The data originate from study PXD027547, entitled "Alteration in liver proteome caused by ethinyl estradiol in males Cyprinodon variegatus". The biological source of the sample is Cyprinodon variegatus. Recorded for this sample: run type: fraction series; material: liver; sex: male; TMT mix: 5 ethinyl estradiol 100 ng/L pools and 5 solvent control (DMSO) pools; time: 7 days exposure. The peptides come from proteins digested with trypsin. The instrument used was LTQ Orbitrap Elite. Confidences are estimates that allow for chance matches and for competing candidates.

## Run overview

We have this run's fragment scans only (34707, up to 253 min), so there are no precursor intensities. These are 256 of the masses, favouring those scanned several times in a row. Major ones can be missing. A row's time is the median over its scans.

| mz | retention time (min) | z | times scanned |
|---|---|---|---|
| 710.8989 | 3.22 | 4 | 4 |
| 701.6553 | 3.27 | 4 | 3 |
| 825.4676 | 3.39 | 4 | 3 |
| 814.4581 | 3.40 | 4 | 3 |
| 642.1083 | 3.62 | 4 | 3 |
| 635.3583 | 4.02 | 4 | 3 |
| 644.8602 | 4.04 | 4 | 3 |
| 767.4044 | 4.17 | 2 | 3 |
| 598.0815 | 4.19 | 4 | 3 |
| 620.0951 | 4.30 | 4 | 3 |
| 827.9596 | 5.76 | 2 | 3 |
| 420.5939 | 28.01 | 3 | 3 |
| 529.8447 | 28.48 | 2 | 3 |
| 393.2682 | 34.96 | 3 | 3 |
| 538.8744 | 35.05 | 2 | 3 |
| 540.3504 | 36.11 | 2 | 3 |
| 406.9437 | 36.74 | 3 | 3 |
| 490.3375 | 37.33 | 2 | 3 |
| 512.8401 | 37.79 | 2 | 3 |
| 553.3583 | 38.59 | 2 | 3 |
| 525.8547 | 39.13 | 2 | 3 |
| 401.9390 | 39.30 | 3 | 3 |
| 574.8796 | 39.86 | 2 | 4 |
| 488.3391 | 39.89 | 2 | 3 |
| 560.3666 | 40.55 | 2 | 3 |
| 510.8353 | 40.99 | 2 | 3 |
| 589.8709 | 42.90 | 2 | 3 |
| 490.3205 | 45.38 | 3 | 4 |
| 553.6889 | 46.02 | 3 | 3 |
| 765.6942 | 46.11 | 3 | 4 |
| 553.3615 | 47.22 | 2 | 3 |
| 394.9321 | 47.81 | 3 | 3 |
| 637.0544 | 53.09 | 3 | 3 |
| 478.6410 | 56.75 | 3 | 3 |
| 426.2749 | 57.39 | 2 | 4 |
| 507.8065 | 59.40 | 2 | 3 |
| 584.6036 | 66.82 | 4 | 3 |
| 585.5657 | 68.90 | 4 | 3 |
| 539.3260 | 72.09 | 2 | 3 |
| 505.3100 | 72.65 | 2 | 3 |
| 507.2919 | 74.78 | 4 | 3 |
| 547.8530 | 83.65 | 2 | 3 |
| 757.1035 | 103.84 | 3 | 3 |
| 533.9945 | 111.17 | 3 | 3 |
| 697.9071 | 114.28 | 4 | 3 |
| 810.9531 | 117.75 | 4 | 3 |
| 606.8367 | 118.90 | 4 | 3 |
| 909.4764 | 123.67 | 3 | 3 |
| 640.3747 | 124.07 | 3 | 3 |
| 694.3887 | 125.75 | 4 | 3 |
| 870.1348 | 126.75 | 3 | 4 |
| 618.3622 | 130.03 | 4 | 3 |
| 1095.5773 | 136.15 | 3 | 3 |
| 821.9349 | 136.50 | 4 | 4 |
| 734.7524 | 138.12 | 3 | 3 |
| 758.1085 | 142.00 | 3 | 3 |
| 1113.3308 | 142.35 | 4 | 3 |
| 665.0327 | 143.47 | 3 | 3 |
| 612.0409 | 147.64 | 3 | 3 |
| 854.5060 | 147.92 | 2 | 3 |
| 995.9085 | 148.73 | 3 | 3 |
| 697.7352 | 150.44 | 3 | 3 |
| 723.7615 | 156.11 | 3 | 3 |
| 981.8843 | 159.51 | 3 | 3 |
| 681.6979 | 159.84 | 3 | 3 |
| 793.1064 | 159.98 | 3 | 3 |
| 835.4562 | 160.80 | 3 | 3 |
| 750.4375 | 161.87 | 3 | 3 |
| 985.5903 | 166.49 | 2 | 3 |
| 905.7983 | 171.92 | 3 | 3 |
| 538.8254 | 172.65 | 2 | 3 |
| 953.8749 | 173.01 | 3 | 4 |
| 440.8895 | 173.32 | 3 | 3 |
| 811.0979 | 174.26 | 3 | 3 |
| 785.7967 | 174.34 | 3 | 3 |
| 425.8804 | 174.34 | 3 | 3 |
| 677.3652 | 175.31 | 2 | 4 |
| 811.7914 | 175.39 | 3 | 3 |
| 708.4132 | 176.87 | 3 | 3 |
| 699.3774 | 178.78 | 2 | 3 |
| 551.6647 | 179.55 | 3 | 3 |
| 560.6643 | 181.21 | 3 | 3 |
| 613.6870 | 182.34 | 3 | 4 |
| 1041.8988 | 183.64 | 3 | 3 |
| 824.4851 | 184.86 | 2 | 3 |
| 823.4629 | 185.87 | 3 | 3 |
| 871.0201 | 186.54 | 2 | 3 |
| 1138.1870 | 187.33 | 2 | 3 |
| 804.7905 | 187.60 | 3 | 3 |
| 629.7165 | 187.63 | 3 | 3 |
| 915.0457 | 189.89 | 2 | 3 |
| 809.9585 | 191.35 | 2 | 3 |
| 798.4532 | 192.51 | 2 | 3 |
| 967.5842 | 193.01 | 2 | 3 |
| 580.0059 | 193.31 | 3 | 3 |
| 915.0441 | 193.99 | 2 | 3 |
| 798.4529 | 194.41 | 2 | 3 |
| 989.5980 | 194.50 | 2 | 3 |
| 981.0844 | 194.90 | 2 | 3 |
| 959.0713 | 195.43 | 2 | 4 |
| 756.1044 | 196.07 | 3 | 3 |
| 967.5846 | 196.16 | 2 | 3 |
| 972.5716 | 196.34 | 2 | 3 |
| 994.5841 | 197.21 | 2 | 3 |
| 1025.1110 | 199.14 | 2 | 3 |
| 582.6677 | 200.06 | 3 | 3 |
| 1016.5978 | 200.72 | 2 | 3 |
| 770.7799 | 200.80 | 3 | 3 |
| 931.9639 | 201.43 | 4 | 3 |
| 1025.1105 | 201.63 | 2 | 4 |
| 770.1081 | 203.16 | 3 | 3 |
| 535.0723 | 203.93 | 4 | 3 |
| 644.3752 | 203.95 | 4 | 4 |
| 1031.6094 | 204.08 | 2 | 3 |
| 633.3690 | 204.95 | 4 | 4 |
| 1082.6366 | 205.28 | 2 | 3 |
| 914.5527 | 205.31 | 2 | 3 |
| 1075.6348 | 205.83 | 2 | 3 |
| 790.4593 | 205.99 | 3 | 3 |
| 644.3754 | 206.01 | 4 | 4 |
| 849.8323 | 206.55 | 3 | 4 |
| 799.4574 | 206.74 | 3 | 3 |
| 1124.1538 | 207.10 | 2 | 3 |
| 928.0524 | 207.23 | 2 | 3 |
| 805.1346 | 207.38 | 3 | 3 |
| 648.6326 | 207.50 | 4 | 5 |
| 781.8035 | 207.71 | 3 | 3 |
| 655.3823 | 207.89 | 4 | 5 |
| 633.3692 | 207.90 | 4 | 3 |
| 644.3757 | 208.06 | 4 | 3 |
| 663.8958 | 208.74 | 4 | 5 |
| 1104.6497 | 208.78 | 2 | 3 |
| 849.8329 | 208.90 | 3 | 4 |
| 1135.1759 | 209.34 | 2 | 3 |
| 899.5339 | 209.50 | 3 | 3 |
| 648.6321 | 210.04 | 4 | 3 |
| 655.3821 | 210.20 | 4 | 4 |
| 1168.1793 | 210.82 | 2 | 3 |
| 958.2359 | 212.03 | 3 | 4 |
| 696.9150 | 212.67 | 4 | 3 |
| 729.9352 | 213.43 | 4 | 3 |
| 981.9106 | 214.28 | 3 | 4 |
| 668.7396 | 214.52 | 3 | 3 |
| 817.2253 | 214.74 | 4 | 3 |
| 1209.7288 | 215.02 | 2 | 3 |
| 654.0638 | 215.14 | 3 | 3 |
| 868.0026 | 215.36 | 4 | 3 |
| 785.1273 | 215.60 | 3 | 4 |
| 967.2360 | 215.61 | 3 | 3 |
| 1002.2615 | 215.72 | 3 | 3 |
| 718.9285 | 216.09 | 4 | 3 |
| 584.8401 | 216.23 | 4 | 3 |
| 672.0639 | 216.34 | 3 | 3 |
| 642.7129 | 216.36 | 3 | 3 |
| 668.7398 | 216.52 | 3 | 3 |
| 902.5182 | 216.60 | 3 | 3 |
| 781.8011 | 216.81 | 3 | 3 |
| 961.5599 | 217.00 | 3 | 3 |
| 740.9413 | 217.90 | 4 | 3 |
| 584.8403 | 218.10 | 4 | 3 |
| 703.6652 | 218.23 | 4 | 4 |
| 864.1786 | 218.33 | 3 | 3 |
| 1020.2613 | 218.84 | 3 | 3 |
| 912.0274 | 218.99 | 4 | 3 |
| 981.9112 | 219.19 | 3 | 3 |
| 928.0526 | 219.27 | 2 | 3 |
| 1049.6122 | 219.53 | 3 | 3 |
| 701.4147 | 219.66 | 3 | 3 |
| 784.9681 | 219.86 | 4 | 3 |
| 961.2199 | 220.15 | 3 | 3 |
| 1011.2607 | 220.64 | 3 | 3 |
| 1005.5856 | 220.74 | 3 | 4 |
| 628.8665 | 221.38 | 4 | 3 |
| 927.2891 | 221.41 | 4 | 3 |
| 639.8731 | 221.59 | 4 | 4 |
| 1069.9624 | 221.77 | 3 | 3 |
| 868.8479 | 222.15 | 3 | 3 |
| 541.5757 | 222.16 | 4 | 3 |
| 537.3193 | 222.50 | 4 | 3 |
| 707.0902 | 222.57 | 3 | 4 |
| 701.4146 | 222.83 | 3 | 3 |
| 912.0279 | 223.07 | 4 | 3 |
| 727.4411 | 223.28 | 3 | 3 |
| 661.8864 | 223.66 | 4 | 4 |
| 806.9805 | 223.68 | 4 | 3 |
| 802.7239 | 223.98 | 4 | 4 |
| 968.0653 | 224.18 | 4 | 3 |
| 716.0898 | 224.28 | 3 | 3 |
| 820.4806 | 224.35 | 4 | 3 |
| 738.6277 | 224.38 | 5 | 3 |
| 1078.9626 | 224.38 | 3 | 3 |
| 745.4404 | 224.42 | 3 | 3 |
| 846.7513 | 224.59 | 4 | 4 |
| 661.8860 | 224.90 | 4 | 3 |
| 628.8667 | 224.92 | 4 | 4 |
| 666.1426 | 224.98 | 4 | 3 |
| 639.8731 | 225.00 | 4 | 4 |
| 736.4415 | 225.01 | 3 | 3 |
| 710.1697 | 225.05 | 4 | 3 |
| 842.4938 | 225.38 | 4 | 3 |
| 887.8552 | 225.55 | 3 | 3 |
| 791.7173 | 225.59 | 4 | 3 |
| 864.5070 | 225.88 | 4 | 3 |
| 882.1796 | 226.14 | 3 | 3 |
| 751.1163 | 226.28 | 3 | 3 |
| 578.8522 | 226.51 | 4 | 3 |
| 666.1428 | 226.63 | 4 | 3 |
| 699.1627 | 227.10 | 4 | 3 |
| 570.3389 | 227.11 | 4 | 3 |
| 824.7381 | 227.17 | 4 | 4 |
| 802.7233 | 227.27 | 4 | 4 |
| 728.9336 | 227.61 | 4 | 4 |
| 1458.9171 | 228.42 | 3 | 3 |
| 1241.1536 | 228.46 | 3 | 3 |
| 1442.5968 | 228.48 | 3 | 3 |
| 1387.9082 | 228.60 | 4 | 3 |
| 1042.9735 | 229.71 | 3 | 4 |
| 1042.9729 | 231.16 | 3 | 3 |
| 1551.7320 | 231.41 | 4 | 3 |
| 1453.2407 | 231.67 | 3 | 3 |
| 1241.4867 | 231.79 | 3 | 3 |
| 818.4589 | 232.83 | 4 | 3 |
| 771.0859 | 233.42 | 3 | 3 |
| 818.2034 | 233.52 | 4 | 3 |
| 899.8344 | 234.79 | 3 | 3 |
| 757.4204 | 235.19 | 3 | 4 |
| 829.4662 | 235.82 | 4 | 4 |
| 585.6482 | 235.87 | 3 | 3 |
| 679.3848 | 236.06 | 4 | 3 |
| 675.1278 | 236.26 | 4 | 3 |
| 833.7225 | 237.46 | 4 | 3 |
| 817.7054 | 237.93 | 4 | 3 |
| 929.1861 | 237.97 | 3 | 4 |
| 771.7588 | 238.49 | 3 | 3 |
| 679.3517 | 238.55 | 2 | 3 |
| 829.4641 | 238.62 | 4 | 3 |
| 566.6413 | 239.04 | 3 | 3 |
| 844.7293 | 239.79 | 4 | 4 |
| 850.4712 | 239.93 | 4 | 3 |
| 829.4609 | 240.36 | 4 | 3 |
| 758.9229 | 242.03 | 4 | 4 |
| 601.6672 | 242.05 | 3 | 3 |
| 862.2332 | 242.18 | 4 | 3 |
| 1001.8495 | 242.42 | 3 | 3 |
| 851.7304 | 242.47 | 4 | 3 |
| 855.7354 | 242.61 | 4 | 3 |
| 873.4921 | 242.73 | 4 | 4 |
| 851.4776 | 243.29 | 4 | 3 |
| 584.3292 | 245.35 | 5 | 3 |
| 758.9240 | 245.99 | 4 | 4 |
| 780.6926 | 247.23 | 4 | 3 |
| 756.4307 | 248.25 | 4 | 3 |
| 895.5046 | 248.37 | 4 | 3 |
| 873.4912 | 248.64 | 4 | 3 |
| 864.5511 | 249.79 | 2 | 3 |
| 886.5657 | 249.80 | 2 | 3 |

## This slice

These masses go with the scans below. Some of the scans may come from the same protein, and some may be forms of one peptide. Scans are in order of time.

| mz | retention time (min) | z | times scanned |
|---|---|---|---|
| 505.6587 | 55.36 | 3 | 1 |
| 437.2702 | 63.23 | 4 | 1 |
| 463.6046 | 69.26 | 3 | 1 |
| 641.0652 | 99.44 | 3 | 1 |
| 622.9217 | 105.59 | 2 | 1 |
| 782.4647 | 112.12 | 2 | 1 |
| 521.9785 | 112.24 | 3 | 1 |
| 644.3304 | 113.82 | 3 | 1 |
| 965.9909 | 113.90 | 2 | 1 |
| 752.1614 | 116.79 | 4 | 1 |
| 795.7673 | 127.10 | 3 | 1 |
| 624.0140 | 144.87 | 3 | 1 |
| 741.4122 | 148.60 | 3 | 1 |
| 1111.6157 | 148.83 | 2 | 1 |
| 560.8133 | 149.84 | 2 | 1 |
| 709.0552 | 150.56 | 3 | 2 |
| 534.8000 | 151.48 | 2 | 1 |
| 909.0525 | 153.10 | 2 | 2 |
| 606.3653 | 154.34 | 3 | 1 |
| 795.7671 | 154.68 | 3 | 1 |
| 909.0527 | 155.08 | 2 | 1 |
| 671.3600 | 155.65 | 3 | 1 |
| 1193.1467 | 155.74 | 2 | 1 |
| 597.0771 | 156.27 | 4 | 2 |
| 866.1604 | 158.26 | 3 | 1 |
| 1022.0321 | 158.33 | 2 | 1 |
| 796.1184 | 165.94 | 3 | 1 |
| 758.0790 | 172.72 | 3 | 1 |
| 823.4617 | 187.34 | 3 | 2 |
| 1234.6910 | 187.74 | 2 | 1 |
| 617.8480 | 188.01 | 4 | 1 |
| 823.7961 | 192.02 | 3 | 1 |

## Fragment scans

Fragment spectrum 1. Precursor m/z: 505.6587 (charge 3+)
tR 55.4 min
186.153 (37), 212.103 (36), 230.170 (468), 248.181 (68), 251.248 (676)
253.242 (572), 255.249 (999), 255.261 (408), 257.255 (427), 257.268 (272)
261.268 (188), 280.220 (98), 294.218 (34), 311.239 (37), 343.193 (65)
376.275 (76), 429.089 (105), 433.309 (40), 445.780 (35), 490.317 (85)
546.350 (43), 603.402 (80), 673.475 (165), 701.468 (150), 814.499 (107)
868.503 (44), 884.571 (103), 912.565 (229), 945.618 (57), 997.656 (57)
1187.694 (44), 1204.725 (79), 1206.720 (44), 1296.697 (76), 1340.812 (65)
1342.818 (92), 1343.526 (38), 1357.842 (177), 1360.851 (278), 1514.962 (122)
Top candidate: [TMT6plex]-K[TMT6plex]NPNLNK[TMT6plex] [good, 90%]
Assigned peaks:
mz,ion
230.17,tag ion
912.57,b4
673.48,a2
701.47,b2
1514.96,prec
814.50,y5
884.57,a4
490.32,y2
603.40,y3
376.28,y1
294.22,b1 2+

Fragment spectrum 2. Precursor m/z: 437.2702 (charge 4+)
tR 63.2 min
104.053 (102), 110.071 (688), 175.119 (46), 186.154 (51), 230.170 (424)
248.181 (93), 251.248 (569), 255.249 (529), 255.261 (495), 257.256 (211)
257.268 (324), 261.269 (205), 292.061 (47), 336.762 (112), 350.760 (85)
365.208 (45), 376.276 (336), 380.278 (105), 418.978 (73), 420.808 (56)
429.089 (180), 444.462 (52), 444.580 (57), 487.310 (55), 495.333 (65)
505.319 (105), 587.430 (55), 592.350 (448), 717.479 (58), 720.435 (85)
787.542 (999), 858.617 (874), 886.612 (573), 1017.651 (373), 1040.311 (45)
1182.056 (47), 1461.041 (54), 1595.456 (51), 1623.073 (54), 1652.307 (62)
Top candidate: [TMT6plex]-K[TMT6plex]LSVMHSEK[TMT6plex] [firm, 99%]
Assigned peaks:
mz,ion
787.54,b3
858.62,a4
110.07,immonium H
886.61,b4
592.35,y3
230.17,tag ion
1017.65,b5
376.28,y1
505.32,y2
104.05,immonium M
350.76,b2 2+
487.31,y2-H2O
587.43,b1
365.21,y4 2+

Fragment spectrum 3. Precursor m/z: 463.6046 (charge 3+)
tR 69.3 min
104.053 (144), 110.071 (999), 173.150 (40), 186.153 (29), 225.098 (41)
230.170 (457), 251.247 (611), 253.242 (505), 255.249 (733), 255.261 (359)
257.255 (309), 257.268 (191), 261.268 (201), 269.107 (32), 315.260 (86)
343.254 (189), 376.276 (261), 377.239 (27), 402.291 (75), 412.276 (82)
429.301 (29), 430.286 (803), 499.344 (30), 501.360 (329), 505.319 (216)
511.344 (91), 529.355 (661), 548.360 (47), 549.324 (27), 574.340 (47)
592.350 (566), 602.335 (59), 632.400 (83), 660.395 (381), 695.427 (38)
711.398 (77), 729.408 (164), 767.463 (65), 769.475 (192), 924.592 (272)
Against scan 2, the neutral mass is about 357.26 Da lighter. The peaks in common include that scan's y1, y2 and y3. Moved by the same mass: that scan's b3 to 430.29 (b2 here), b4 to 529.36 (b3 here), b5 to 660.40 (b4 here).
Top candidate: [TMT6plex]-LSVMHSEK[TMT6plex] [firm, 99%]
Assigned peaks:
mz,ion
110.07,immonium H
430.29,b2
529.36,b3
592.35,y3
230.17,tag ion
660.40,b4
501.36,a3
376.28,y1
505.32,y2
343.25,b1
729.41,y4
104.05,immonium M
511.34,b3-H2O
315.26,a1
632.40,a4
412.28,b2-H2O
711.40,y4-H2O
402.29,a2
574.34,y3-H2O
225.10,int HS
269.11,int MH

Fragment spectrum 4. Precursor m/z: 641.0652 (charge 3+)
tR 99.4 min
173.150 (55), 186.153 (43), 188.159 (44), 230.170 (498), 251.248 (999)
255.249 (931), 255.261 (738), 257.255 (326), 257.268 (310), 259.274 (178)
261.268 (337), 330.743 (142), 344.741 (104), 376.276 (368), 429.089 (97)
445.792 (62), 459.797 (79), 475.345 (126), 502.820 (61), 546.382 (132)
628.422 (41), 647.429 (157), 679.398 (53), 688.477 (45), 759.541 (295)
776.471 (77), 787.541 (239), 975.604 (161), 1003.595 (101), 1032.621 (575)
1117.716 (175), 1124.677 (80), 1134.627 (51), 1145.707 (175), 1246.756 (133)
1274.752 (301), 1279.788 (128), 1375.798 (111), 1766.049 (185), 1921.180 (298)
Top candidate: [TMT6plex]-K[TMT6plex]TVMGGLETAVK[TMT6plex] [firm, 99%]
Assigned peaks:
mz,ion
1032.62,b6
230.17,tag ion
376.28,y1
1274.75,b8
1921.18,prec
759.54,a3
787.54,b3
1145.71,b7
1117.72,a7
975.60,b5
647.43,y4
1246.76,a8
546.38,y3
475.35,y2
1375.80,b9
344.74,b2 2+
1003.60,y8
459.80,b4 2+
776.47,y5
679.40,b9-H2O 2+
1134.63,y9
688.48,b2

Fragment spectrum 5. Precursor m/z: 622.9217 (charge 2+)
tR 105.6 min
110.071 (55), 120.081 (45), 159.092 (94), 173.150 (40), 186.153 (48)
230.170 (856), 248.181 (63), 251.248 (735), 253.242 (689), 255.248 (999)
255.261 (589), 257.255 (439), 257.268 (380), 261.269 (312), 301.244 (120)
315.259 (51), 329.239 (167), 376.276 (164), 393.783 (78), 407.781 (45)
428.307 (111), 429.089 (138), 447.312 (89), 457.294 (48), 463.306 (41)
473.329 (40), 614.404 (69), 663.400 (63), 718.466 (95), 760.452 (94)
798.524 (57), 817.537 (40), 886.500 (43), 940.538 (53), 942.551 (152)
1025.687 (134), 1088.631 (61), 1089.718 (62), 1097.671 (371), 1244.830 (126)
Top candidate: [TMT6plex]-VVVSALAK[TMT6plex] [good, 85%] / anything else [speculative, 15%]
Assigned peaks:
mz,ion
230.17,tag ion
329.24,b1
376.28,y1
1244.83,prec
301.24,a1
428.31,b2
718.47,y5
447.31,y2
614.40,b4
798.52,b6
817.54,y6

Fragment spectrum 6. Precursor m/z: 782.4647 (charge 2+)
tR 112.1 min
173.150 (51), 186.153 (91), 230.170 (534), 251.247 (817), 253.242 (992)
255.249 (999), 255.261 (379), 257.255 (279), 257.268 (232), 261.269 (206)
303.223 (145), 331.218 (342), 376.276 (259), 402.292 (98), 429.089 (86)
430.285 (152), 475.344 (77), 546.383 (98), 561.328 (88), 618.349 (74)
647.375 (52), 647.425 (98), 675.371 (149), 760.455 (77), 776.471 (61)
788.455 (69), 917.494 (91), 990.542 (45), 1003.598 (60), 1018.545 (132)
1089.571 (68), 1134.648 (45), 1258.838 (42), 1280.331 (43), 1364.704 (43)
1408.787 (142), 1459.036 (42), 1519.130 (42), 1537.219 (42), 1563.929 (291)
Compared with scan 4, this peptide measures about 357.26 Da lighter. Shared peaks include scan 4's y1, y2, y3, y4, y5, y8 and y9. Shifted by that mass: that scan's b2 to 331.22 (b1 here), b3 to 430.29 (b2 here), b5 to 618.35 (b4 here), b6 to 675.37 (b5 here), b7 to 788.46 (b6 here).
Top candidate: [TMT6plex]-TVMGGLETAVK[TMT6plex] [firm, 99%]
Assigned peaks:
mz,ion
230.17,tag ion
331.22,b1
376.28,y1
430.29,b2
675.37,b5
303.22,a1
1018.55,b8
402.29,a2
647.43,y4
546.38,y3
917.49,b7
561.33,b3
760.46,a6
475.34,y2
618.35,b4
788.46,b6
1089.57,b9
776.47,y5
1003.60,y8
647.38,a5
1134.65,y9

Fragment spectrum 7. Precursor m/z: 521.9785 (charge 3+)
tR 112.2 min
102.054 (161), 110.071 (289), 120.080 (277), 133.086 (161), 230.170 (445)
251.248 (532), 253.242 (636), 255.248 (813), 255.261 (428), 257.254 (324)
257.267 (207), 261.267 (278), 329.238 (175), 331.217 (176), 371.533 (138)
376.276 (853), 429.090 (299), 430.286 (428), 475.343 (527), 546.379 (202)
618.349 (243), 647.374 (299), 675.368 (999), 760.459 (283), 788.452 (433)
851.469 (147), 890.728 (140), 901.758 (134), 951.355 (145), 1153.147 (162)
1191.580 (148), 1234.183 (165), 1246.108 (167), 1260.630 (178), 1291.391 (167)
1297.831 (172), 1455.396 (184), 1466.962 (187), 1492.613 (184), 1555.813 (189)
The same neutral mass as scan 6, at another charge and at about the same time. Recurring here: scan 6's b1, b2, b4, b5, b6, y1, y2 and y3.
Top candidate: [TMT6plex]-TVMGGLETAVK[TMT6plex] [firm, 99%]
Assigned peaks:
mz,ion
675.37,b5
376.28,y1
475.34,y2
230.17,tag ion
788.45,b6
430.29,b2
647.37,a5
760.46,a6
618.35,b4
546.38,y3
331.22,b1
102.05,immonium E

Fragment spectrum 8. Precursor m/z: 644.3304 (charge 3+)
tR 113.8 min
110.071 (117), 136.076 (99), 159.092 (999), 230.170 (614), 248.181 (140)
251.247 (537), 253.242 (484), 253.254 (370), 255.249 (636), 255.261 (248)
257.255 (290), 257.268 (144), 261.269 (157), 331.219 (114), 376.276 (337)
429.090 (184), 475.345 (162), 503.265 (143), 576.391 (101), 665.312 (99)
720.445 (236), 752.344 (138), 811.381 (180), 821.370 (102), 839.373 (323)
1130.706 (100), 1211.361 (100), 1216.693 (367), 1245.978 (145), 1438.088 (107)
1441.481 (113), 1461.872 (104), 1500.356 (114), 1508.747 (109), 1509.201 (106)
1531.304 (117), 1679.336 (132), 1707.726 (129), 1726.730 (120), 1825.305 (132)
Top candidate: [TMT6plex]-TC[Carbamidomethyl]SSSSWWGSTVK[TMT6plex] [firm, 99%]
Assigned peaks:
mz,ion
159.09,immonium W
230.17,tag ion
376.28,y1
839.37,b6
720.45,y5
811.38,a6
475.35,y2
752.34,b5
331.22,b1
821.37,b6-H2O
576.39,y3
665.31,b4

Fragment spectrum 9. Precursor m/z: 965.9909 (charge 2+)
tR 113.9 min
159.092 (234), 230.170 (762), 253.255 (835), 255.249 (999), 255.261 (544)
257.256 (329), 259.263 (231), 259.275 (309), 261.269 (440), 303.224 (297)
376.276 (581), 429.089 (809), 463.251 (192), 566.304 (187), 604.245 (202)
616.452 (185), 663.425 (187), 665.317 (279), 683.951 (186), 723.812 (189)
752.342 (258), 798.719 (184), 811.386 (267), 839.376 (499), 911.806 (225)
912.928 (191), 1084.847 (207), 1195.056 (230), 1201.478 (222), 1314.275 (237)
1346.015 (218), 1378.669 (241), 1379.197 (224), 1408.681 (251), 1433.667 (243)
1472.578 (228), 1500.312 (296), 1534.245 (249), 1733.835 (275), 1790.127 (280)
Same neutral mass as scan 8, at another charge and at about the same time. Recurring here: that scan's b4, b5, b6 and y1.
Top candidate: [TMT6plex]-TC[Carbamidomethyl]SSSSWWGSTVK[TMT6plex] [good, 90%]
Assigned peaks:
mz,ion
230.17,tag ion
376.28,y1
839.38,b6
303.22,a1
665.32,b4
811.39,a6
752.34,b5
159.09,immonium W
463.25,a2
663.43,y4

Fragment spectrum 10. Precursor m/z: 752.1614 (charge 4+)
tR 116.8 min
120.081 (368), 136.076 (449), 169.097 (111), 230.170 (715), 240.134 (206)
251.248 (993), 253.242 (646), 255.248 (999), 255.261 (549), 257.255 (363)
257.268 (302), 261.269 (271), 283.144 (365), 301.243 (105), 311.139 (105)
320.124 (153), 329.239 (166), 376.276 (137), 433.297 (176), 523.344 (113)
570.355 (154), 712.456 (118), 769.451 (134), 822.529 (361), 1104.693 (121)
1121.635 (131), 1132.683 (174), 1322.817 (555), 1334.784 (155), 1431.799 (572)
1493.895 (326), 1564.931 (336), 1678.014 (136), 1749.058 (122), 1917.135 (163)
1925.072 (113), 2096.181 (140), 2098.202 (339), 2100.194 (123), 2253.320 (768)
Top candidate: YFGTFGDLSTPAAIAGNPK[TMT6plex]VAQHGK[TMT6plex] [good, 90%]
Assigned peaks:
mz,ion
230.17,tag ion
1322.82,y8
136.08,immonium Y
120.08,immonium F
283.14,a2
1564.93,y11
1493.90,y10
240.13,int PAA
433.30,y2
1917.14,y15
570.36,y3
320.12,int FGD
376.28,y1
1678.01,y12
769.45,y5
1749.06,y13
311.14,b2

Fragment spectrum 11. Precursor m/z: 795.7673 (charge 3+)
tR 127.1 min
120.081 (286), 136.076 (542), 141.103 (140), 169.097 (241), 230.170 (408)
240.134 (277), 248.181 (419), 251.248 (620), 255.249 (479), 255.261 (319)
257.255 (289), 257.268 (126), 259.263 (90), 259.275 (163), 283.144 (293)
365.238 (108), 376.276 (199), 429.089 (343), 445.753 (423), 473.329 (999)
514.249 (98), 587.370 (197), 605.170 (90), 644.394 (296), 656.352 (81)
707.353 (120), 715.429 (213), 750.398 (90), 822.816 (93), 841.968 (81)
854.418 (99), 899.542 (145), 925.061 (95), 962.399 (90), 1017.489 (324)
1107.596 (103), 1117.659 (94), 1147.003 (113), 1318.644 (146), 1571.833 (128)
Top candidate: [TMT6plex]-YFGTFGDLSTPAAIAGNPK[TMT6plex] [good, 90%]
Assigned peaks:
mz,ion
473.33,y2
136.08,immonium Y
230.17,tag ion
1017.49,b7
644.39,y4
120.08,immonium F
240.13,int PAA
715.43,y5
376.28,y1
587.37,y3
1318.64,b10
899.54,y7
365.24,a1

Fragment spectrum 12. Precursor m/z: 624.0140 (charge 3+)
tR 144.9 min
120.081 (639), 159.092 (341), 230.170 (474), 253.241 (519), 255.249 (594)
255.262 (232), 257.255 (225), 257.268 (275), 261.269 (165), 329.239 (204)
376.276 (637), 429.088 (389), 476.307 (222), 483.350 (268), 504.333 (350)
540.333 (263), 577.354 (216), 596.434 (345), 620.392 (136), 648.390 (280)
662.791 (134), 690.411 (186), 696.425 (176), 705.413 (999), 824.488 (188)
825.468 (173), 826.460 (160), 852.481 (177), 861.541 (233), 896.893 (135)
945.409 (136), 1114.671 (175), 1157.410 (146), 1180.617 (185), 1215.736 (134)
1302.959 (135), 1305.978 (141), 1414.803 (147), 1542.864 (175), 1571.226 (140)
Top candidate: [TMT6plex]-VFTAGFQEAWQK[TMT6plex] [firm, 99%]
Assigned peaks:
mz,ion
705.41,b5
120.08,immonium F
376.28,y1
230.17,tag ion
504.33,y2
159.09,immonium W
648.39,b4
476.31,b2
577.35,b3
329.24,b1
824.49,a6
690.41,y3
1180.62,b9
852.48,b6
620.39,a4

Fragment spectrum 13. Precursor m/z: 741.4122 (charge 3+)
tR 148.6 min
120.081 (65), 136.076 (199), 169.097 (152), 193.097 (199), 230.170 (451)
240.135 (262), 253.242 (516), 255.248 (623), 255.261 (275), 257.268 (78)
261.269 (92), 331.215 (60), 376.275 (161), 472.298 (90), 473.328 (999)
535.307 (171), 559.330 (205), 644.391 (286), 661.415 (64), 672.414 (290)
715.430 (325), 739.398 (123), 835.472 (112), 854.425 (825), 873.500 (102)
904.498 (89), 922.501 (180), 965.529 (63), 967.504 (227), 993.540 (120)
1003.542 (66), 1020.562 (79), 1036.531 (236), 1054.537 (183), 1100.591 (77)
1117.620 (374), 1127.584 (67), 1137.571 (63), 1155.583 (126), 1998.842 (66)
Relative to scan 11, the neutral mass is about 163.07 Da lighter. The peaks in common include that scan's y1, y2, y4 and y5. Shifted by that mass: that scan's b7 to 854.43 (b6 here), b10 to 1155.58 (b9 here).
Top candidate: [TMT6plex]-FGTFGDLSTPAAIAGNPK[TMT6plex] [firm, 99%]
Assigned peaks:
mz,ion
473.33,y2
854.43,b6
230.17,tag ion
715.43,y5
644.39,y4
240.14,int PAA
1036.53,b8-H2O
967.50,b7
1054.54,b8
535.31,b3
376.28,y1
169.10,int PA
1155.58,b9
739.40,b5
120.08,immonium F
1137.57,b9-H2O

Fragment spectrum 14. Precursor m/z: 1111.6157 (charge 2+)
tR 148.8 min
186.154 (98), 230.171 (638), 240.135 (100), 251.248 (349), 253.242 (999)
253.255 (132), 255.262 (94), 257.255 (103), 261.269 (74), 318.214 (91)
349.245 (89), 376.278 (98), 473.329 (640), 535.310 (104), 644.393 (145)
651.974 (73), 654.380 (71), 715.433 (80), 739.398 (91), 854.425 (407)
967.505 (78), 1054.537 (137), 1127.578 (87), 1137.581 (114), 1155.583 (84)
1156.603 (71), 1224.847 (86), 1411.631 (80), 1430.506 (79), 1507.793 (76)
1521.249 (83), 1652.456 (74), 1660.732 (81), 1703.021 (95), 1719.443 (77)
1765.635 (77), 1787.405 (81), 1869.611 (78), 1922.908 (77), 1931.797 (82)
Same neutral mass as scan 13, at another charge and at about the same time. Shared peaks include that scan's b6, b7, b8, b9, y1, y2, y4 and y5.
Top candidate: [TMT6plex]-FGTFGDLSTPAAIAGNPK[TMT6plex] [firm, 99%]
Assigned peaks:
mz,ion
473.33,y2
230.17,tag ion
854.43,b6
644.39,y4
1054.54,b8
1137.58,b9-H2O
535.31,b3
240.14,int PAA
376.28,y1
739.40,b5
349.25,a1
1155.58,b9
715.43,y5
967.51,b7
1507.79,b13

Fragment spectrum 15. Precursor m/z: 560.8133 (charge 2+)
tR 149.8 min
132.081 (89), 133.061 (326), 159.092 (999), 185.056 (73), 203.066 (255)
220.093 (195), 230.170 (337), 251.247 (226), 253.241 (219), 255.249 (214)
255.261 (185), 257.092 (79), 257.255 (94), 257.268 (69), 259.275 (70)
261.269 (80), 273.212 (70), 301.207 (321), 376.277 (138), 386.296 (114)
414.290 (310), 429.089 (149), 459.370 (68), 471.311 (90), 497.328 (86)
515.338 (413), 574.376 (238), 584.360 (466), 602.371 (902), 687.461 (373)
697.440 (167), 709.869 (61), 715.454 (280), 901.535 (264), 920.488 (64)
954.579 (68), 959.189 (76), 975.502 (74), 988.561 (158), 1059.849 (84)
Top candidate: [TMT6plex]-AITSLWSN [firm, 99%]
Assigned peaks:
mz,ion
159.09,immonium W
602.37,b4
584.36,b4-H2O
515.34,b3
687.46,a5
230.17,tag ion
133.06,y1
301.21,b1
414.29,b2
715.45,b5
901.54,b6
203.07,y2-NH3
574.38,a4
220.09,y2
697.44,b5-H2O
988.56,b7
386.30,a2
497.33,b3-H2O
273.21,a1

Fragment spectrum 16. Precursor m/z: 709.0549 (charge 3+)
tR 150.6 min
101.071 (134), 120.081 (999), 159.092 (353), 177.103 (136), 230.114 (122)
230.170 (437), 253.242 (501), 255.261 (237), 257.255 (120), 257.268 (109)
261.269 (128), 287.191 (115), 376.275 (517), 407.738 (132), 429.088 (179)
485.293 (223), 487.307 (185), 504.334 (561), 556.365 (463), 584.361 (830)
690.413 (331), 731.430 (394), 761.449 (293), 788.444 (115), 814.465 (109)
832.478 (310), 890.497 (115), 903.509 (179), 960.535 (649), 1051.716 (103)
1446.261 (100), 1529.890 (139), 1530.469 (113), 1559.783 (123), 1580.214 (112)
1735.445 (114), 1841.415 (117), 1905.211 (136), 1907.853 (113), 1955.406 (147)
Against scan 12, this peptide measures about 255.12 Da heavier. Shared peaks include scan 12's y1, y2 and y3. Shifted by that mass: that scan's b1 to 584.36 (b4 here), b2 to 731.43 (b5 here), b3 to 832.48 (b6 here), b4 to 903.51 (b7 here), b5 to 960.54 (b8 here).
Top candidate: [TMT6plex]-GPTVFTAGFQEAWQK[TMT6plex] [firm, 99%]
Assigned peaks:
mz,ion
120.08,immonium F
584.36,b4
960.54,b8
504.33,y2
376.28,y1
556.37,a4
230.17,tag ion
731.43,b5
159.09,immonium W
690.41,y3
832.48,b6
761.45,y4
485.29,b3
487.31,y2-NH3
903.51,b7
101.07,immonium Q
230.11,int TAG
287.19,b1
890.50,y5
814.47,b6-H2O

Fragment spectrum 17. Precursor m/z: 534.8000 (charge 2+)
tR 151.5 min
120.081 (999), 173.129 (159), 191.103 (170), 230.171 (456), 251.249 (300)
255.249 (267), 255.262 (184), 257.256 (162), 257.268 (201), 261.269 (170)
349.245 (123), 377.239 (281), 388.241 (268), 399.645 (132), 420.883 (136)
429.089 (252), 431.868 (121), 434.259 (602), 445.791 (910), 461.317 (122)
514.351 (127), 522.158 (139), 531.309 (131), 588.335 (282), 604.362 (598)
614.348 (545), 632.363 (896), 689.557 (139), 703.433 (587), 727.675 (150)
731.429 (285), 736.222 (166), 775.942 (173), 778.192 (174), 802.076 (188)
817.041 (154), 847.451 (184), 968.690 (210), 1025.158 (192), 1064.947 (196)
Top candidate: [TMT6plex]-FGPTVFTA [firm, 99%]
Assigned peaks:
mz,ion
120.08,immonium F
632.36,b4
434.26,b2
604.36,a4
703.43,a5
614.35,b4-H2O
230.17,tag ion
731.43,b5
377.24,b1
191.10,y2
531.31,b3
349.25,a1

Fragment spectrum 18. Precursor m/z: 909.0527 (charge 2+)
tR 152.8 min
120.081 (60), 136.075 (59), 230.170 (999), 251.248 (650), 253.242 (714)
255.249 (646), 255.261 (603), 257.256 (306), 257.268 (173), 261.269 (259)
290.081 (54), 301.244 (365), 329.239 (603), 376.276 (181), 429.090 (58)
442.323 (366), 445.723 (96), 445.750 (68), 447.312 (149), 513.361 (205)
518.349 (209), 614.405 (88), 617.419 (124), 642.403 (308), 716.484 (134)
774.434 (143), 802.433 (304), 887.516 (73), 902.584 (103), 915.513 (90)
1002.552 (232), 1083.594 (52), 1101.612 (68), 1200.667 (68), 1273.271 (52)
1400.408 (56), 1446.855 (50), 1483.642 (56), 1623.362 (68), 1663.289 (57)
Top candidate: [TMT6plex]-VLAEC[Carbamidomethyl]ISVVVAAK[TMT6plex] [firm, 99%]
Assigned peaks:
mz,ion
230.17,tag ion
329.24,b1
442.32,b2
301.24,a1
642.40,b4
802.43,b5
1002.55,b7
518.35,y3
513.36,b3
376.28,y1
447.31,y2
774.43,a5
716.48,y5
617.42,y4
902.58,y7
915.51,b6
614.41,a4
1101.61,b8
1083.59,b8-H2O

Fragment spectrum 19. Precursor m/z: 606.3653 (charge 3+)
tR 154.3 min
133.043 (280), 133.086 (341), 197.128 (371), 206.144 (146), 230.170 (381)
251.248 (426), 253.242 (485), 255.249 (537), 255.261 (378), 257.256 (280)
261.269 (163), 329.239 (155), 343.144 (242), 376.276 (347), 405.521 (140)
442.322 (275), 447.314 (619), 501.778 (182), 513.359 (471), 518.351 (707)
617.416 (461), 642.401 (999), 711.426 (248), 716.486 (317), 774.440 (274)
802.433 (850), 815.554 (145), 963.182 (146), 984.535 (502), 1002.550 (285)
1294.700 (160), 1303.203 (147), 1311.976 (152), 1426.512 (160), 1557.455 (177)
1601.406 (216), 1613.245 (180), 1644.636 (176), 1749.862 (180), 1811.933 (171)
Same neutral mass as scan 18, in a different charge state, but 2 min later. Recurring here: that scan's b4, b5, b7, y1, y2, y3, y4 and y5.
Top candidate: [TMT6plex]-VLAEC[Carbamidomethyl]ISVVVAAK[TMT6plex] [good, 90%]
Assigned peaks:
mz,ion
642.40,b4
802.43,b5
518.35,y3
447.31,y2
984.54,b7-H2O
513.36,b3
617.42,y4
230.17,tag ion
376.28,y1
716.49,y5
1002.55,b7
133.04,immonium C(cam)
442.32,b2
774.44,a5
329.24,b1
815.55,y6

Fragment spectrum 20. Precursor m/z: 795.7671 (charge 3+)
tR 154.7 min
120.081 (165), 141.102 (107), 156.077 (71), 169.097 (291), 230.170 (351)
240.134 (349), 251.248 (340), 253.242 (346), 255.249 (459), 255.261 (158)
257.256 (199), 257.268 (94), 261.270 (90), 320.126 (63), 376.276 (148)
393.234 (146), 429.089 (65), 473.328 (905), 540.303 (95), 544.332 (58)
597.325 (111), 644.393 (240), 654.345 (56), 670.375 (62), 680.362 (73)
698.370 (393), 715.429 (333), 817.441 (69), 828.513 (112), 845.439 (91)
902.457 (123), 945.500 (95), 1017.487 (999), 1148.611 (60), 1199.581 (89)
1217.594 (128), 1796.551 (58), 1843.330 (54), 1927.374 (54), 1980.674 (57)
The same precursor as scan 11, but 28 min later. Recurring here: scan 11's b7, y1, y2, y4 and y5.
Top candidate: [TMT6plex]-YFGTFGDLSTPAAIAGNPK[TMT6plex] [firm, 99%]
Assigned peaks:
mz,ion
1017.49,b7
473.33,y2
698.37,b4
230.17,tag ion
240.13,int PAA
715.43,y5
169.10,int PA
644.39,y4
120.08,immonium F
376.28,y1
393.23,b1
1217.59,b9
902.46,b6
828.51,y6
597.33,b3
141.10,int PA-CO
540.30,b2
845.44,b5
680.36,b4-H2O
817.44,a5
320.13,int FGD
670.38,a4

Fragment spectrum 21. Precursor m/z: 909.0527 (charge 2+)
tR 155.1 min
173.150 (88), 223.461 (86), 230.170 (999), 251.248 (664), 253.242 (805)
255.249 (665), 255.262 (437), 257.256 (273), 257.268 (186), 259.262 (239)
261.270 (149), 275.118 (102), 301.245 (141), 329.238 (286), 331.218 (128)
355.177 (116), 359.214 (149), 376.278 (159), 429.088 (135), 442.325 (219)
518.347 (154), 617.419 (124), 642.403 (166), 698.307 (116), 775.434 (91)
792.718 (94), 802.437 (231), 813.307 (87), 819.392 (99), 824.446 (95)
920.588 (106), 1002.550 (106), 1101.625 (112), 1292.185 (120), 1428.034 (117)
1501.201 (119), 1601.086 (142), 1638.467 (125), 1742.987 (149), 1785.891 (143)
Same precursor as scan 18, but 2 min later. The peaks in common include scan 18's b2, b4, b5, b7, b8, y1, y3 and y4.
Top candidate: [TMT6plex]-VLAEC[Carbamidomethyl]ISVVVAAK[TMT6plex] [firm, 99%]
Assigned peaks:
mz,ion
230.17,tag ion
329.24,b1
802.44,b5
442.33,b2
642.40,b4
376.28,y1
518.35,y3
301.25,a1
617.42,y4
1101.63,b8
1002.55,b7

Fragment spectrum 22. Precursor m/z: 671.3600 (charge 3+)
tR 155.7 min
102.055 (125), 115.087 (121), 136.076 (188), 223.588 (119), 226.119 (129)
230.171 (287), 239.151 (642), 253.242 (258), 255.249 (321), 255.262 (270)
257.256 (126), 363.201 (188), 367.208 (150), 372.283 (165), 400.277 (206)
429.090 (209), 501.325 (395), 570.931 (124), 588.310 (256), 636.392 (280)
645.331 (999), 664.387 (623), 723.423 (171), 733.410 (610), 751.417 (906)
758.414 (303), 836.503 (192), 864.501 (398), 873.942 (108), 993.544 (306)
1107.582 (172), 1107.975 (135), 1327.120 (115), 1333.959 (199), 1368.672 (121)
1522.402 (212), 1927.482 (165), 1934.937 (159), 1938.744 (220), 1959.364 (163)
Top candidate: [TMT6plex]-GITYSLENFLGPQTSR [firm, 99%]
Assigned peaks:
mz,ion
645.33,y6
751.42,b5
664.39,b4
733.41,b5-H2O
864.50,b6
501.33,b3
993.54,b7
758.41,y7
230.17,tag ion
636.39,a4
588.31,y5
400.28,b2
836.50,a6
136.08,immonium Y
363.20,y3
1107.58,b8
723.42,a5
372.28,a2
226.12,int PQ
102.06,immonium E

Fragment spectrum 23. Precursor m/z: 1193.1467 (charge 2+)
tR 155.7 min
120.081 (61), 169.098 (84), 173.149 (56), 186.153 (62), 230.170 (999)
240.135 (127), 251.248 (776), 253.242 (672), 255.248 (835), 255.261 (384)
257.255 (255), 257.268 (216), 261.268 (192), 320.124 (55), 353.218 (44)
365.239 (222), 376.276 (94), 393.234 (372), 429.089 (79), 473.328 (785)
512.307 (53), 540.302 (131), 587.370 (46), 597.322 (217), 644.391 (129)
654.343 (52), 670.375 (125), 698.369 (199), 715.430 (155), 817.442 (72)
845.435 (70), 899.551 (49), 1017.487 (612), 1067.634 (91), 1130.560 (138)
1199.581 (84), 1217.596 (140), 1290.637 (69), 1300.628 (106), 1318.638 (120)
Same neutral mass as scan 20, in a different charge state. Recurring here: that scan's b4, b5, b7, b9, y1, y2, y4 and y5.
Top candidate: [TMT6plex]-YFGTFGDLSTPAAIAGNPK[TMT6plex] [firm, 99%]
Assigned peaks:
mz,ion
230.17,tag ion
473.33,y2
1017.49,b7
393.23,b1
365.24,a1
597.32,b3
698.37,b4
715.43,y5
1217.60,b9
1130.56,b8
540.30,b2
644.39,y4
240.14,int PAA
670.38,a4
1318.64,b10
1300.63,b10-H2O
376.28,y1
1067.63,y9
169.10,int PA
1199.58,b9-H2O
817.44,a5
845.44,b5
120.08,immonium F
320.12,int FGD
512.31,a2
899.55,y7
587.37,y3
353.22,int PAAI

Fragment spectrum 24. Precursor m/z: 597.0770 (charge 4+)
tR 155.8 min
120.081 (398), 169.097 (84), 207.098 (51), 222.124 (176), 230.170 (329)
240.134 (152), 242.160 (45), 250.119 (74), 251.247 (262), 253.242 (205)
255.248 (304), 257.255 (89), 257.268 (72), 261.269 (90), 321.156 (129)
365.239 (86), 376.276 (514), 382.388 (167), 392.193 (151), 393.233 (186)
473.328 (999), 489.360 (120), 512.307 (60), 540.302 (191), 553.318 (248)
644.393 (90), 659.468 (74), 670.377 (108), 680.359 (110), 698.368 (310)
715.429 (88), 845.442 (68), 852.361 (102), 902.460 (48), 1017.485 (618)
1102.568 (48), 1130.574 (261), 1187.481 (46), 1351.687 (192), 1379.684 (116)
Same neutral mass as scan 23, at another charge and at about the same time. The peaks in common include that scan's b4, b5, b7, b8, y1, y2, y4 and y5.
Top candidate: [TMT6plex]-YFGTFGDLSTPAAIAGNPK[TMT6plex] [firm, 99%]
Assigned peaks:
mz,ion
473.33,y2
1017.49,b7
376.28,y1
120.08,immonium F
230.17,tag ion
698.37,b4
1130.57,b8
540.30,b2
393.23,b1
240.13,int PAA
680.36,b4-H2O
670.38,a4
644.39,y4
715.43,y5
365.24,a1
169.10,int PA
845.44,b5
512.31,a2
902.46,b6

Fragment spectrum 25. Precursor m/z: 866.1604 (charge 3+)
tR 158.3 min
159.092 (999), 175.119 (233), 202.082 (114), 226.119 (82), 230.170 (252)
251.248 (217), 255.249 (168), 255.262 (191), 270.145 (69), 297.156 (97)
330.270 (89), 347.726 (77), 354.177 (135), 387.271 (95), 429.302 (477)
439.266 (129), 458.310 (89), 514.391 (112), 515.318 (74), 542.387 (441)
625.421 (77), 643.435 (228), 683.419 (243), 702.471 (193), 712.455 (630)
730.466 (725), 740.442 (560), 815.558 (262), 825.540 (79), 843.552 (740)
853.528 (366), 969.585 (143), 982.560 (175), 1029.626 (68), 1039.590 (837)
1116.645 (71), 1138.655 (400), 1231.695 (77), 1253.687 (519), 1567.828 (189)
Top candidate: K[TMT6plex]AITSLWSNIDVGEIGPQALVR [firm, 99%]
Assigned peaks:
mz,ion
159.09,immonium W
1039.59,y10
843.55,b6
730.47,b5
712.46,b5-H2O
740.44,y7
1253.69,y12
429.30,b2
542.39,b3
1138.66,y11
853.53,y8
815.56,a6
230.17,tag ion
683.42,y6
175.12,y1
643.44,b4
702.47,a5
1567.83,y15
982.56,y9
354.18,int GPQA
202.08,int SN
514.39,a3
297.16,int PQA
387.27,y3
330.27,a1
458.31,y4
226.12,int PQ
825.54,b6-H2O
625.42,b4-H2O
515.32,b7 2+
1029.63,b7

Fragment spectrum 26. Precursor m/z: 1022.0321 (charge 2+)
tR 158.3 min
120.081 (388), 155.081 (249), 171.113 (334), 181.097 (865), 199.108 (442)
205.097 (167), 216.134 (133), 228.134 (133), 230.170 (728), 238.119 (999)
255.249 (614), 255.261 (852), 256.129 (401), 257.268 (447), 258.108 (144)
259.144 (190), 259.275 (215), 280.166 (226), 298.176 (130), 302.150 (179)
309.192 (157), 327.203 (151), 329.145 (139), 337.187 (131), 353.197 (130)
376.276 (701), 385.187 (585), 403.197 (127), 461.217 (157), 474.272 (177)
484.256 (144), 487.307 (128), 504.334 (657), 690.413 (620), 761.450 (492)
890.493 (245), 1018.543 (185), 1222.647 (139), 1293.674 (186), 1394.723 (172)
Relative to scan 16, the neutral mass is about 82.09 Da lighter. The peaks in common include that scan's y1, y2, y3, y4 and y5. Moved by the same mass: that scan's b1 to 205.10 (b2 here), b3 to 403.20 (b4 here).
Top candidate: FGPTVFTAGFQEAWQK[TMT6plex] [firm, 99%]
Assigned peaks:
mz,ion
238.12,int GPT-H2O
230.17,tag ion
376.28,y1
504.33,y2
690.41,y3
385.19,b4-H2O
761.45,y4
256.13,int GPT
120.08,immonium F
890.49,y5
280.17,int PTV-H2O
1293.67,y9
1018.54,y6
302.15,b3
1394.72,y10
205.10,b2
484.26,b5-H2O
1222.65,y8
329.15,int QEA
298.18,int PTV
487.31,y2-NH3
403.20,b4

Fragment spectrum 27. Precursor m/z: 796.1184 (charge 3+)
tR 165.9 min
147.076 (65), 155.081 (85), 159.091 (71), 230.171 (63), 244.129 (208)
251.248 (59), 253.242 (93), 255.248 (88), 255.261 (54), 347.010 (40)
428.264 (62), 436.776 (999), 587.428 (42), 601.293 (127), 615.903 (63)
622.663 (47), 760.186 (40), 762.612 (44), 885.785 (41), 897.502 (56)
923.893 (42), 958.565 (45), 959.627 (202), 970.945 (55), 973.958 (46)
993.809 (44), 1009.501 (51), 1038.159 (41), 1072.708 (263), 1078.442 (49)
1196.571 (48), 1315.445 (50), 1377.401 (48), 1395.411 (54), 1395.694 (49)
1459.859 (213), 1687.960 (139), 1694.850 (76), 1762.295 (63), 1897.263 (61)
Top candidate: [TMT6plex]-K[TMT6plex]AITSLWSNIDVGEIGPQ [good, 90%]
Assigned peaks:
mz,ion
1072.71,b6
1459.86,b9
244.13,y2
959.63,b5
1687.96,b11
159.09,immonium W
147.08,y1
230.17,tag ion
587.43,b1

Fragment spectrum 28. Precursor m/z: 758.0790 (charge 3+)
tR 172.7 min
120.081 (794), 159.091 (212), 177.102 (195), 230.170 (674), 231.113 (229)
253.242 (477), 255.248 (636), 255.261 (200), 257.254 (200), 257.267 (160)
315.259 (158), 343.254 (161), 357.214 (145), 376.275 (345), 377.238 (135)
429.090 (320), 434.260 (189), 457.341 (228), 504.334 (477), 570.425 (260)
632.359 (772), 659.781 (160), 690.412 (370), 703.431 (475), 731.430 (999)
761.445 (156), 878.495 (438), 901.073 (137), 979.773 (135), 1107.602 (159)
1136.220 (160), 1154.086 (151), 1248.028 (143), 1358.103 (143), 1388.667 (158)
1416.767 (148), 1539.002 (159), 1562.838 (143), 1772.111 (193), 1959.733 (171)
Compared with scan 26, this peptide measures about 229.17 Da heavier. Shared peaks include scan 26's y1, y2, y3 and y4. Moved by the same mass: scan 26's b2 to 434.26, b4 to 632.36.
Top candidate: [TMT6plex]-FGPTVFTAGFQEAWQK[TMT6plex] [firm, 99%]
Assigned peaks:
mz,ion
731.43,b5
120.08,immonium F
632.36,b4
230.17,tag ion
504.33,y2
703.43,a5
878.50,b6
690.41,y3
376.28,y1
159.09,immonium W
434.26,b2
1107.60,b9
761.45,y4
377.24,b1

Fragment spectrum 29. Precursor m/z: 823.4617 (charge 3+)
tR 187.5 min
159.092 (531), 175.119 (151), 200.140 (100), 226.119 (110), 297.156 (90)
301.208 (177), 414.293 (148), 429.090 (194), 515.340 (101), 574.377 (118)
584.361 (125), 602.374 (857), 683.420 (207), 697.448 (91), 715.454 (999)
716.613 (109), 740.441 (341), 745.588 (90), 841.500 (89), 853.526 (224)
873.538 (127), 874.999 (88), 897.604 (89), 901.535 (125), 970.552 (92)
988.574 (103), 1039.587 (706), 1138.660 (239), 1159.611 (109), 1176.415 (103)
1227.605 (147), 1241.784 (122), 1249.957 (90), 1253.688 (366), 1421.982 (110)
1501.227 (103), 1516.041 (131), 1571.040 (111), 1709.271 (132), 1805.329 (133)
Relative to scan 25, this peptide measures about 128.10 Da lighter. The peaks in common include scan 25's y1, y6, y7, y8, y10, y11 and y12. Moved by the same mass: scan 25's b2 to 301.21 (b1 here), b3 to 414.29 (b2 here), b4 to 515.34 (b3 here), b5 to 602.37 (b4 here), b6 to 715.45 (b5 here).
Top candidate: [TMT6plex]-AITSLWSNIDVGEIGPQALVR [firm, 99%]
Assigned peaks:
mz,ion
715.45,b5
602.37,b4
1039.59,y10
159.09,immonium W
1253.69,y12
740.44,y7
1138.66,y11
853.53,y8
683.42,y6
301.21,b1
175.12,y1
414.29,b2
873.54,a6
584.36,b4-H2O
901.54,b6
574.38,a4
226.12,int PQ
988.57,b7
515.34,b3
970.55,b7-H2O
697.45,b5-H2O
297.16,int PQA

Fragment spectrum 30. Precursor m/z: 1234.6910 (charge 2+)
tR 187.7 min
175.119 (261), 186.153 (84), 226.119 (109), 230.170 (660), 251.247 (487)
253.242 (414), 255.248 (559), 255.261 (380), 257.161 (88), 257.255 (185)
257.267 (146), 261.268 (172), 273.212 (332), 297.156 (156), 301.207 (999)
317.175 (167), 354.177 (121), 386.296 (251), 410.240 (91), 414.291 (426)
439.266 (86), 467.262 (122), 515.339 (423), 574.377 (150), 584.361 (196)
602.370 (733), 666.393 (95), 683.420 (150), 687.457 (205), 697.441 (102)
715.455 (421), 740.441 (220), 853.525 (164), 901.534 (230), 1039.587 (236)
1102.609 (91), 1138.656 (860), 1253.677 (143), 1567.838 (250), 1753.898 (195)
Same neutral mass as scan 29, at another charge and at about the same time. Shared peaks include scan 29's b6, y1, y6, y7, y8, y10, y11 and y12.
Top candidate: [TMT6plex]-AITSLWSNIDVGEIGPQALVR [firm, 99%]
Assigned peaks:
mz,ion
301.21,b1
1138.66,y11
602.37,b4
230.17,tag ion
414.29,b2
515.34,b3
715.46,b5
273.21,a1
175.12,y1
386.30,a2
1567.84,y15
1039.59,y10
901.53,b6
740.44,y7
687.46,a5
584.36,b4-H2O
853.53,y8
297.16,int PQA
574.38,a4
683.42,y6
1253.68,y12
354.18,int GPQA
226.12,int PQ
697.44,b5-H2O
666.39,y6-NH3
1102.61,b8
410.24,int PQAL
257.16,y2-NH3

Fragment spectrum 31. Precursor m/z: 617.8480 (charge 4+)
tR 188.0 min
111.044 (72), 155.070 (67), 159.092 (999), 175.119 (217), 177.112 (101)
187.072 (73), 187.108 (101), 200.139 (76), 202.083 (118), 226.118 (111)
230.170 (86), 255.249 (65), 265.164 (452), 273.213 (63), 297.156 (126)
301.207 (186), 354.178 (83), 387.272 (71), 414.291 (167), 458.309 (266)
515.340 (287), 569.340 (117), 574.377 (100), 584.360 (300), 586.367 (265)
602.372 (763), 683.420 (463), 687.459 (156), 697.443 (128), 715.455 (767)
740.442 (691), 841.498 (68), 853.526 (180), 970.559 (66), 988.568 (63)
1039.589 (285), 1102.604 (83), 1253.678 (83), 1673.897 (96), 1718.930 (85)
Same neutral mass as scan 29, in a different charge state. Shared peaks include that scan's b5, b7, y1, y6, y7, y8, y10 and y12.
Top candidate: [TMT6plex]-AITSLWSNIDVGEIGPQALVR [firm, 99%]
Assigned peaks:
mz,ion
159.09,immonium W
715.46,b5
602.37,b4
740.44,y7
683.42,y6
584.36,b4-H2O
515.34,b3
1039.59,y10
458.31,y4
586.37,y5
175.12,y1
301.21,b1
853.53,y8
414.29,b2
687.46,a5
697.44,b5-H2O
297.16,int PQA
202.08,int SN
569.34,y5-NH3
226.12,int PQ
574.38,a4
230.17,tag ion
1102.60,b8
1253.68,y12
354.18,int GPQA
187.07,int GE
387.27,y3
970.56,b7-H2O
273.21,a1
988.57,b7

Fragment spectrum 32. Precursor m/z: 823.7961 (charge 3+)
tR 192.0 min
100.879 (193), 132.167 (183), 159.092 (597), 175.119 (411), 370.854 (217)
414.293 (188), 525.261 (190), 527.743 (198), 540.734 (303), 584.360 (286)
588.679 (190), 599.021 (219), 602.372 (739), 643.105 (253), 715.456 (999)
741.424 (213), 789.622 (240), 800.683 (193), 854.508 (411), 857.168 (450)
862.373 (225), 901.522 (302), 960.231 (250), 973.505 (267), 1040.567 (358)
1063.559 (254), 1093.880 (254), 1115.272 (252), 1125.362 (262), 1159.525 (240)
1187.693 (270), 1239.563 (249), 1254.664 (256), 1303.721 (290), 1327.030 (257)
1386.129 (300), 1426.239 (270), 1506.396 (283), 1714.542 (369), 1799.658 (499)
Relative to scan 30, the neutral mass is about 1.00 Da heavier. Recurring here: scan 30's b2, b4, b5, b6 and y1. Shifted by that mass: scan 30's y7 to 741.42, y8 to 854.51, y10 to 1040.57, y12 to 1254.66.
Top candidate: [TMT6plex]-AITSLWSNIDVGEIGPQ[Deamidated]ALVR [fair, 80%] / anything else [speculative, 20%]
Assigned peaks:
mz,ion
715.46,b5
602.37,b4
159.09,immonium W
175.12,y1
854.51,y8
1040.57,y10
901.52,b6
584.36,b4-H2O
1254.66,y12
741.42,y7
414.29,b2

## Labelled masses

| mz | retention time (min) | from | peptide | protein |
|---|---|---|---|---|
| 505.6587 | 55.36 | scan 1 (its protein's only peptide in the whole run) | [TMT6plex]-K[TMT6plex]NPNLNK[TMT6plex] | 26S proteasome non-ATPase regulatory subunit 8 (A0A3Q2C9F3) (rests on one peptide) |
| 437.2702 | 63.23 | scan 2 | [TMT6plex]-K[TMT6plex]LSVMHSEK[TMT6plex] | Hemoglobin subunit epsilon 1 (A0A3Q2D152) (or a close relative) |
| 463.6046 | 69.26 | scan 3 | [TMT6plex]-LSVMHSEK[TMT6plex] | Hemoglobin subunit epsilon 1 (A0A3Q2D152) (or a close relative) |
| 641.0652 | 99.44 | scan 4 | [TMT6plex]-K[TMT6plex]TVMGGLETAVK[TMT6plex] | Hemoglobin subunit epsilon 1 (A0A3Q2D152) (or a close relative) |
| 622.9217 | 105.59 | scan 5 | [TMT6plex]-VVVSALAK[TMT6plex] | Hemoglobin subunit epsilon 1 (A0A3Q2D152) (or a close relative) |
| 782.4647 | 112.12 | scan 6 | [TMT6plex]-TVMGGLETAVK[TMT6plex] | Hemoglobin subunit epsilon 1 (A0A3Q2D152) (or a close relative) |
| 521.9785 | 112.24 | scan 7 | [TMT6plex]-TVMGGLETAVK[TMT6plex] | Hemoglobin subunit epsilon 1 (A0A3Q2D152) (or a close relative) |
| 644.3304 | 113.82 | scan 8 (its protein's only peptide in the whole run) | [TMT6plex]-TC[Carbamidomethyl]SSSSWWGSTVK[TMT6plex] | pancreatic elastase (A0A3Q2E4F6) (rests on one peptide) |
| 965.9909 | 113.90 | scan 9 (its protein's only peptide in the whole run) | [TMT6plex]-TC[Carbamidomethyl]SSSSWWGSTVK[TMT6plex] | pancreatic elastase (A0A3Q2E4F6) (rests on one peptide) |
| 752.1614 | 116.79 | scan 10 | YFGTFGDLSTPAAIAGNPK[TMT6plex]VAQHGK[TMT6plex] | Hemoglobin subunit epsilon 1 (A0A3Q2D152) (or a close relative) |
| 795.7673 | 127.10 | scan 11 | [TMT6plex]-YFGTFGDLSTPAAIAGNPK[TMT6plex] | Hemoglobin subunit epsilon 1 (A0A3Q2D152) (or a close relative) |
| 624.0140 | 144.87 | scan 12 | [TMT6plex]-VFTAGFQEAWQK[TMT6plex] | Hemoglobin subunit epsilon 1 (A0A3Q2D152) (or a close relative) |
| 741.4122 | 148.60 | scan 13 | [TMT6plex]-FGTFGDLSTPAAIAGNPK[TMT6plex] | Hemoglobin subunit epsilon 1 (A0A3Q2D152) (or a close relative) |
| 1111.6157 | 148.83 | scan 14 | [TMT6plex]-FGTFGDLSTPAAIAGNPK[TMT6plex] | Hemoglobin subunit epsilon 1 (A0A3Q2D152) (or a close relative) |
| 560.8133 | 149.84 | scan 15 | [TMT6plex]-AITSLWSN | Hemoglobin subunit epsilon 1 (A0A3Q2D152) (or a close relative) |
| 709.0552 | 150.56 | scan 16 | [TMT6plex]-GPTVFTAGFQEAWQK[TMT6plex] | Hemoglobin subunit epsilon 1 (A0A3Q2D152) (or a close relative) |
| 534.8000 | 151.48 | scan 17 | [TMT6plex]-FGPTVFTA | Hemoglobin subunit epsilon 1 (A0A3Q2D152) (or a close relative) |
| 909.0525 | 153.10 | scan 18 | [TMT6plex]-VLAEC[Carbamidomethyl]ISVVVAAK[TMT6plex] | Hemoglobin subunit epsilon 1 (A0A3Q2D152) (or a close relative) |
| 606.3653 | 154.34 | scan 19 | [TMT6plex]-VLAEC[Carbamidomethyl]ISVVVAAK[TMT6plex] | Hemoglobin subunit epsilon 1 (A0A3Q2D152) (or a close relative) |
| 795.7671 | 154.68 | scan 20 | [TMT6plex]-YFGTFGDLSTPAAIAGNPK[TMT6plex] | Hemoglobin subunit epsilon 1 (A0A3Q2D152) (or a close relative) |
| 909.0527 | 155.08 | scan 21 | [TMT6plex]-VLAEC[Carbamidomethyl]ISVVVAAK[TMT6plex] | Hemoglobin subunit epsilon 1 (A0A3Q2D152) (or a close relative) |
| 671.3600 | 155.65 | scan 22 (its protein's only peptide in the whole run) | [TMT6plex]-GITYSLENFLGPQTSR | PISD (rests on one peptide) |
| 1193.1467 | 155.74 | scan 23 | [TMT6plex]-YFGTFGDLSTPAAIAGNPK[TMT6plex] | Hemoglobin subunit epsilon 1 (A0A3Q2D152) (or a close relative) |
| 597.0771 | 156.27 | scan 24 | [TMT6plex]-YFGTFGDLSTPAAIAGNPK[TMT6plex] | Hemoglobin subunit epsilon 1 (A0A3Q2D152) (or a close relative) |
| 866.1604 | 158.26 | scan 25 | K[TMT6plex]AITSLWSNIDVGEIGPQALVR | Hemoglobin subunit epsilon 1 (A0A3Q2D152) (or a close relative) |
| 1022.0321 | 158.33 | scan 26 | FGPTVFTAGFQEAWQK[TMT6plex] | Hemoglobin subunit epsilon 1 (A0A3Q2D152) (or a close relative) |
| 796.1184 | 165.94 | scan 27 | [TMT6plex]-K[TMT6plex]AITSLWSNIDVGEIGPQ | Hemoglobin subunit epsilon 1 (A0A3Q2D152) (or a close relative) |
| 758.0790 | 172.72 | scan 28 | [TMT6plex]-FGPTVFTAGFQEAWQK[TMT6plex] | Hemoglobin subunit epsilon 1 (A0A3Q2D152) (or a close relative) |
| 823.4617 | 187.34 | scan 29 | [TMT6plex]-AITSLWSNIDVGEIGPQALVR | Hemoglobin subunit epsilon 1 (A0A3Q2D152) (or a close relative) |
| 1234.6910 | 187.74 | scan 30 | [TMT6plex]-AITSLWSNIDVGEIGPQALVR | Hemoglobin subunit epsilon 1 (A0A3Q2D152) (or a close relative) |
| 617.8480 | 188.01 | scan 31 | [TMT6plex]-AITSLWSNIDVGEIGPQALVR | Hemoglobin subunit epsilon 1 (A0A3Q2D152) (or a close relative) |
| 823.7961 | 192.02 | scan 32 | [TMT6plex]-AITSLWSNIDVGEIGPQ[Deamidated]ALVR (uncertain) | Hemoglobin subunit epsilon 1 (A0A3Q2D152) (or a close relative), if the peptide is right |

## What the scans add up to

- Scans 2, 3, 4, 5, 6, 7, 10, 11, 12, 13, 14, 15, 16, 17, 18, 19, 20, 21, 23, 24, 25, 26, 27, 28, 29, 30 and 31: 17 peptides of Hemoglobin subunit epsilon 1 (A0A3Q2D152). These scans cover residues 10-31, 42-77, 88-96, 106-134 and 138-145 of its 148 residues. Scan 32 may belong here too.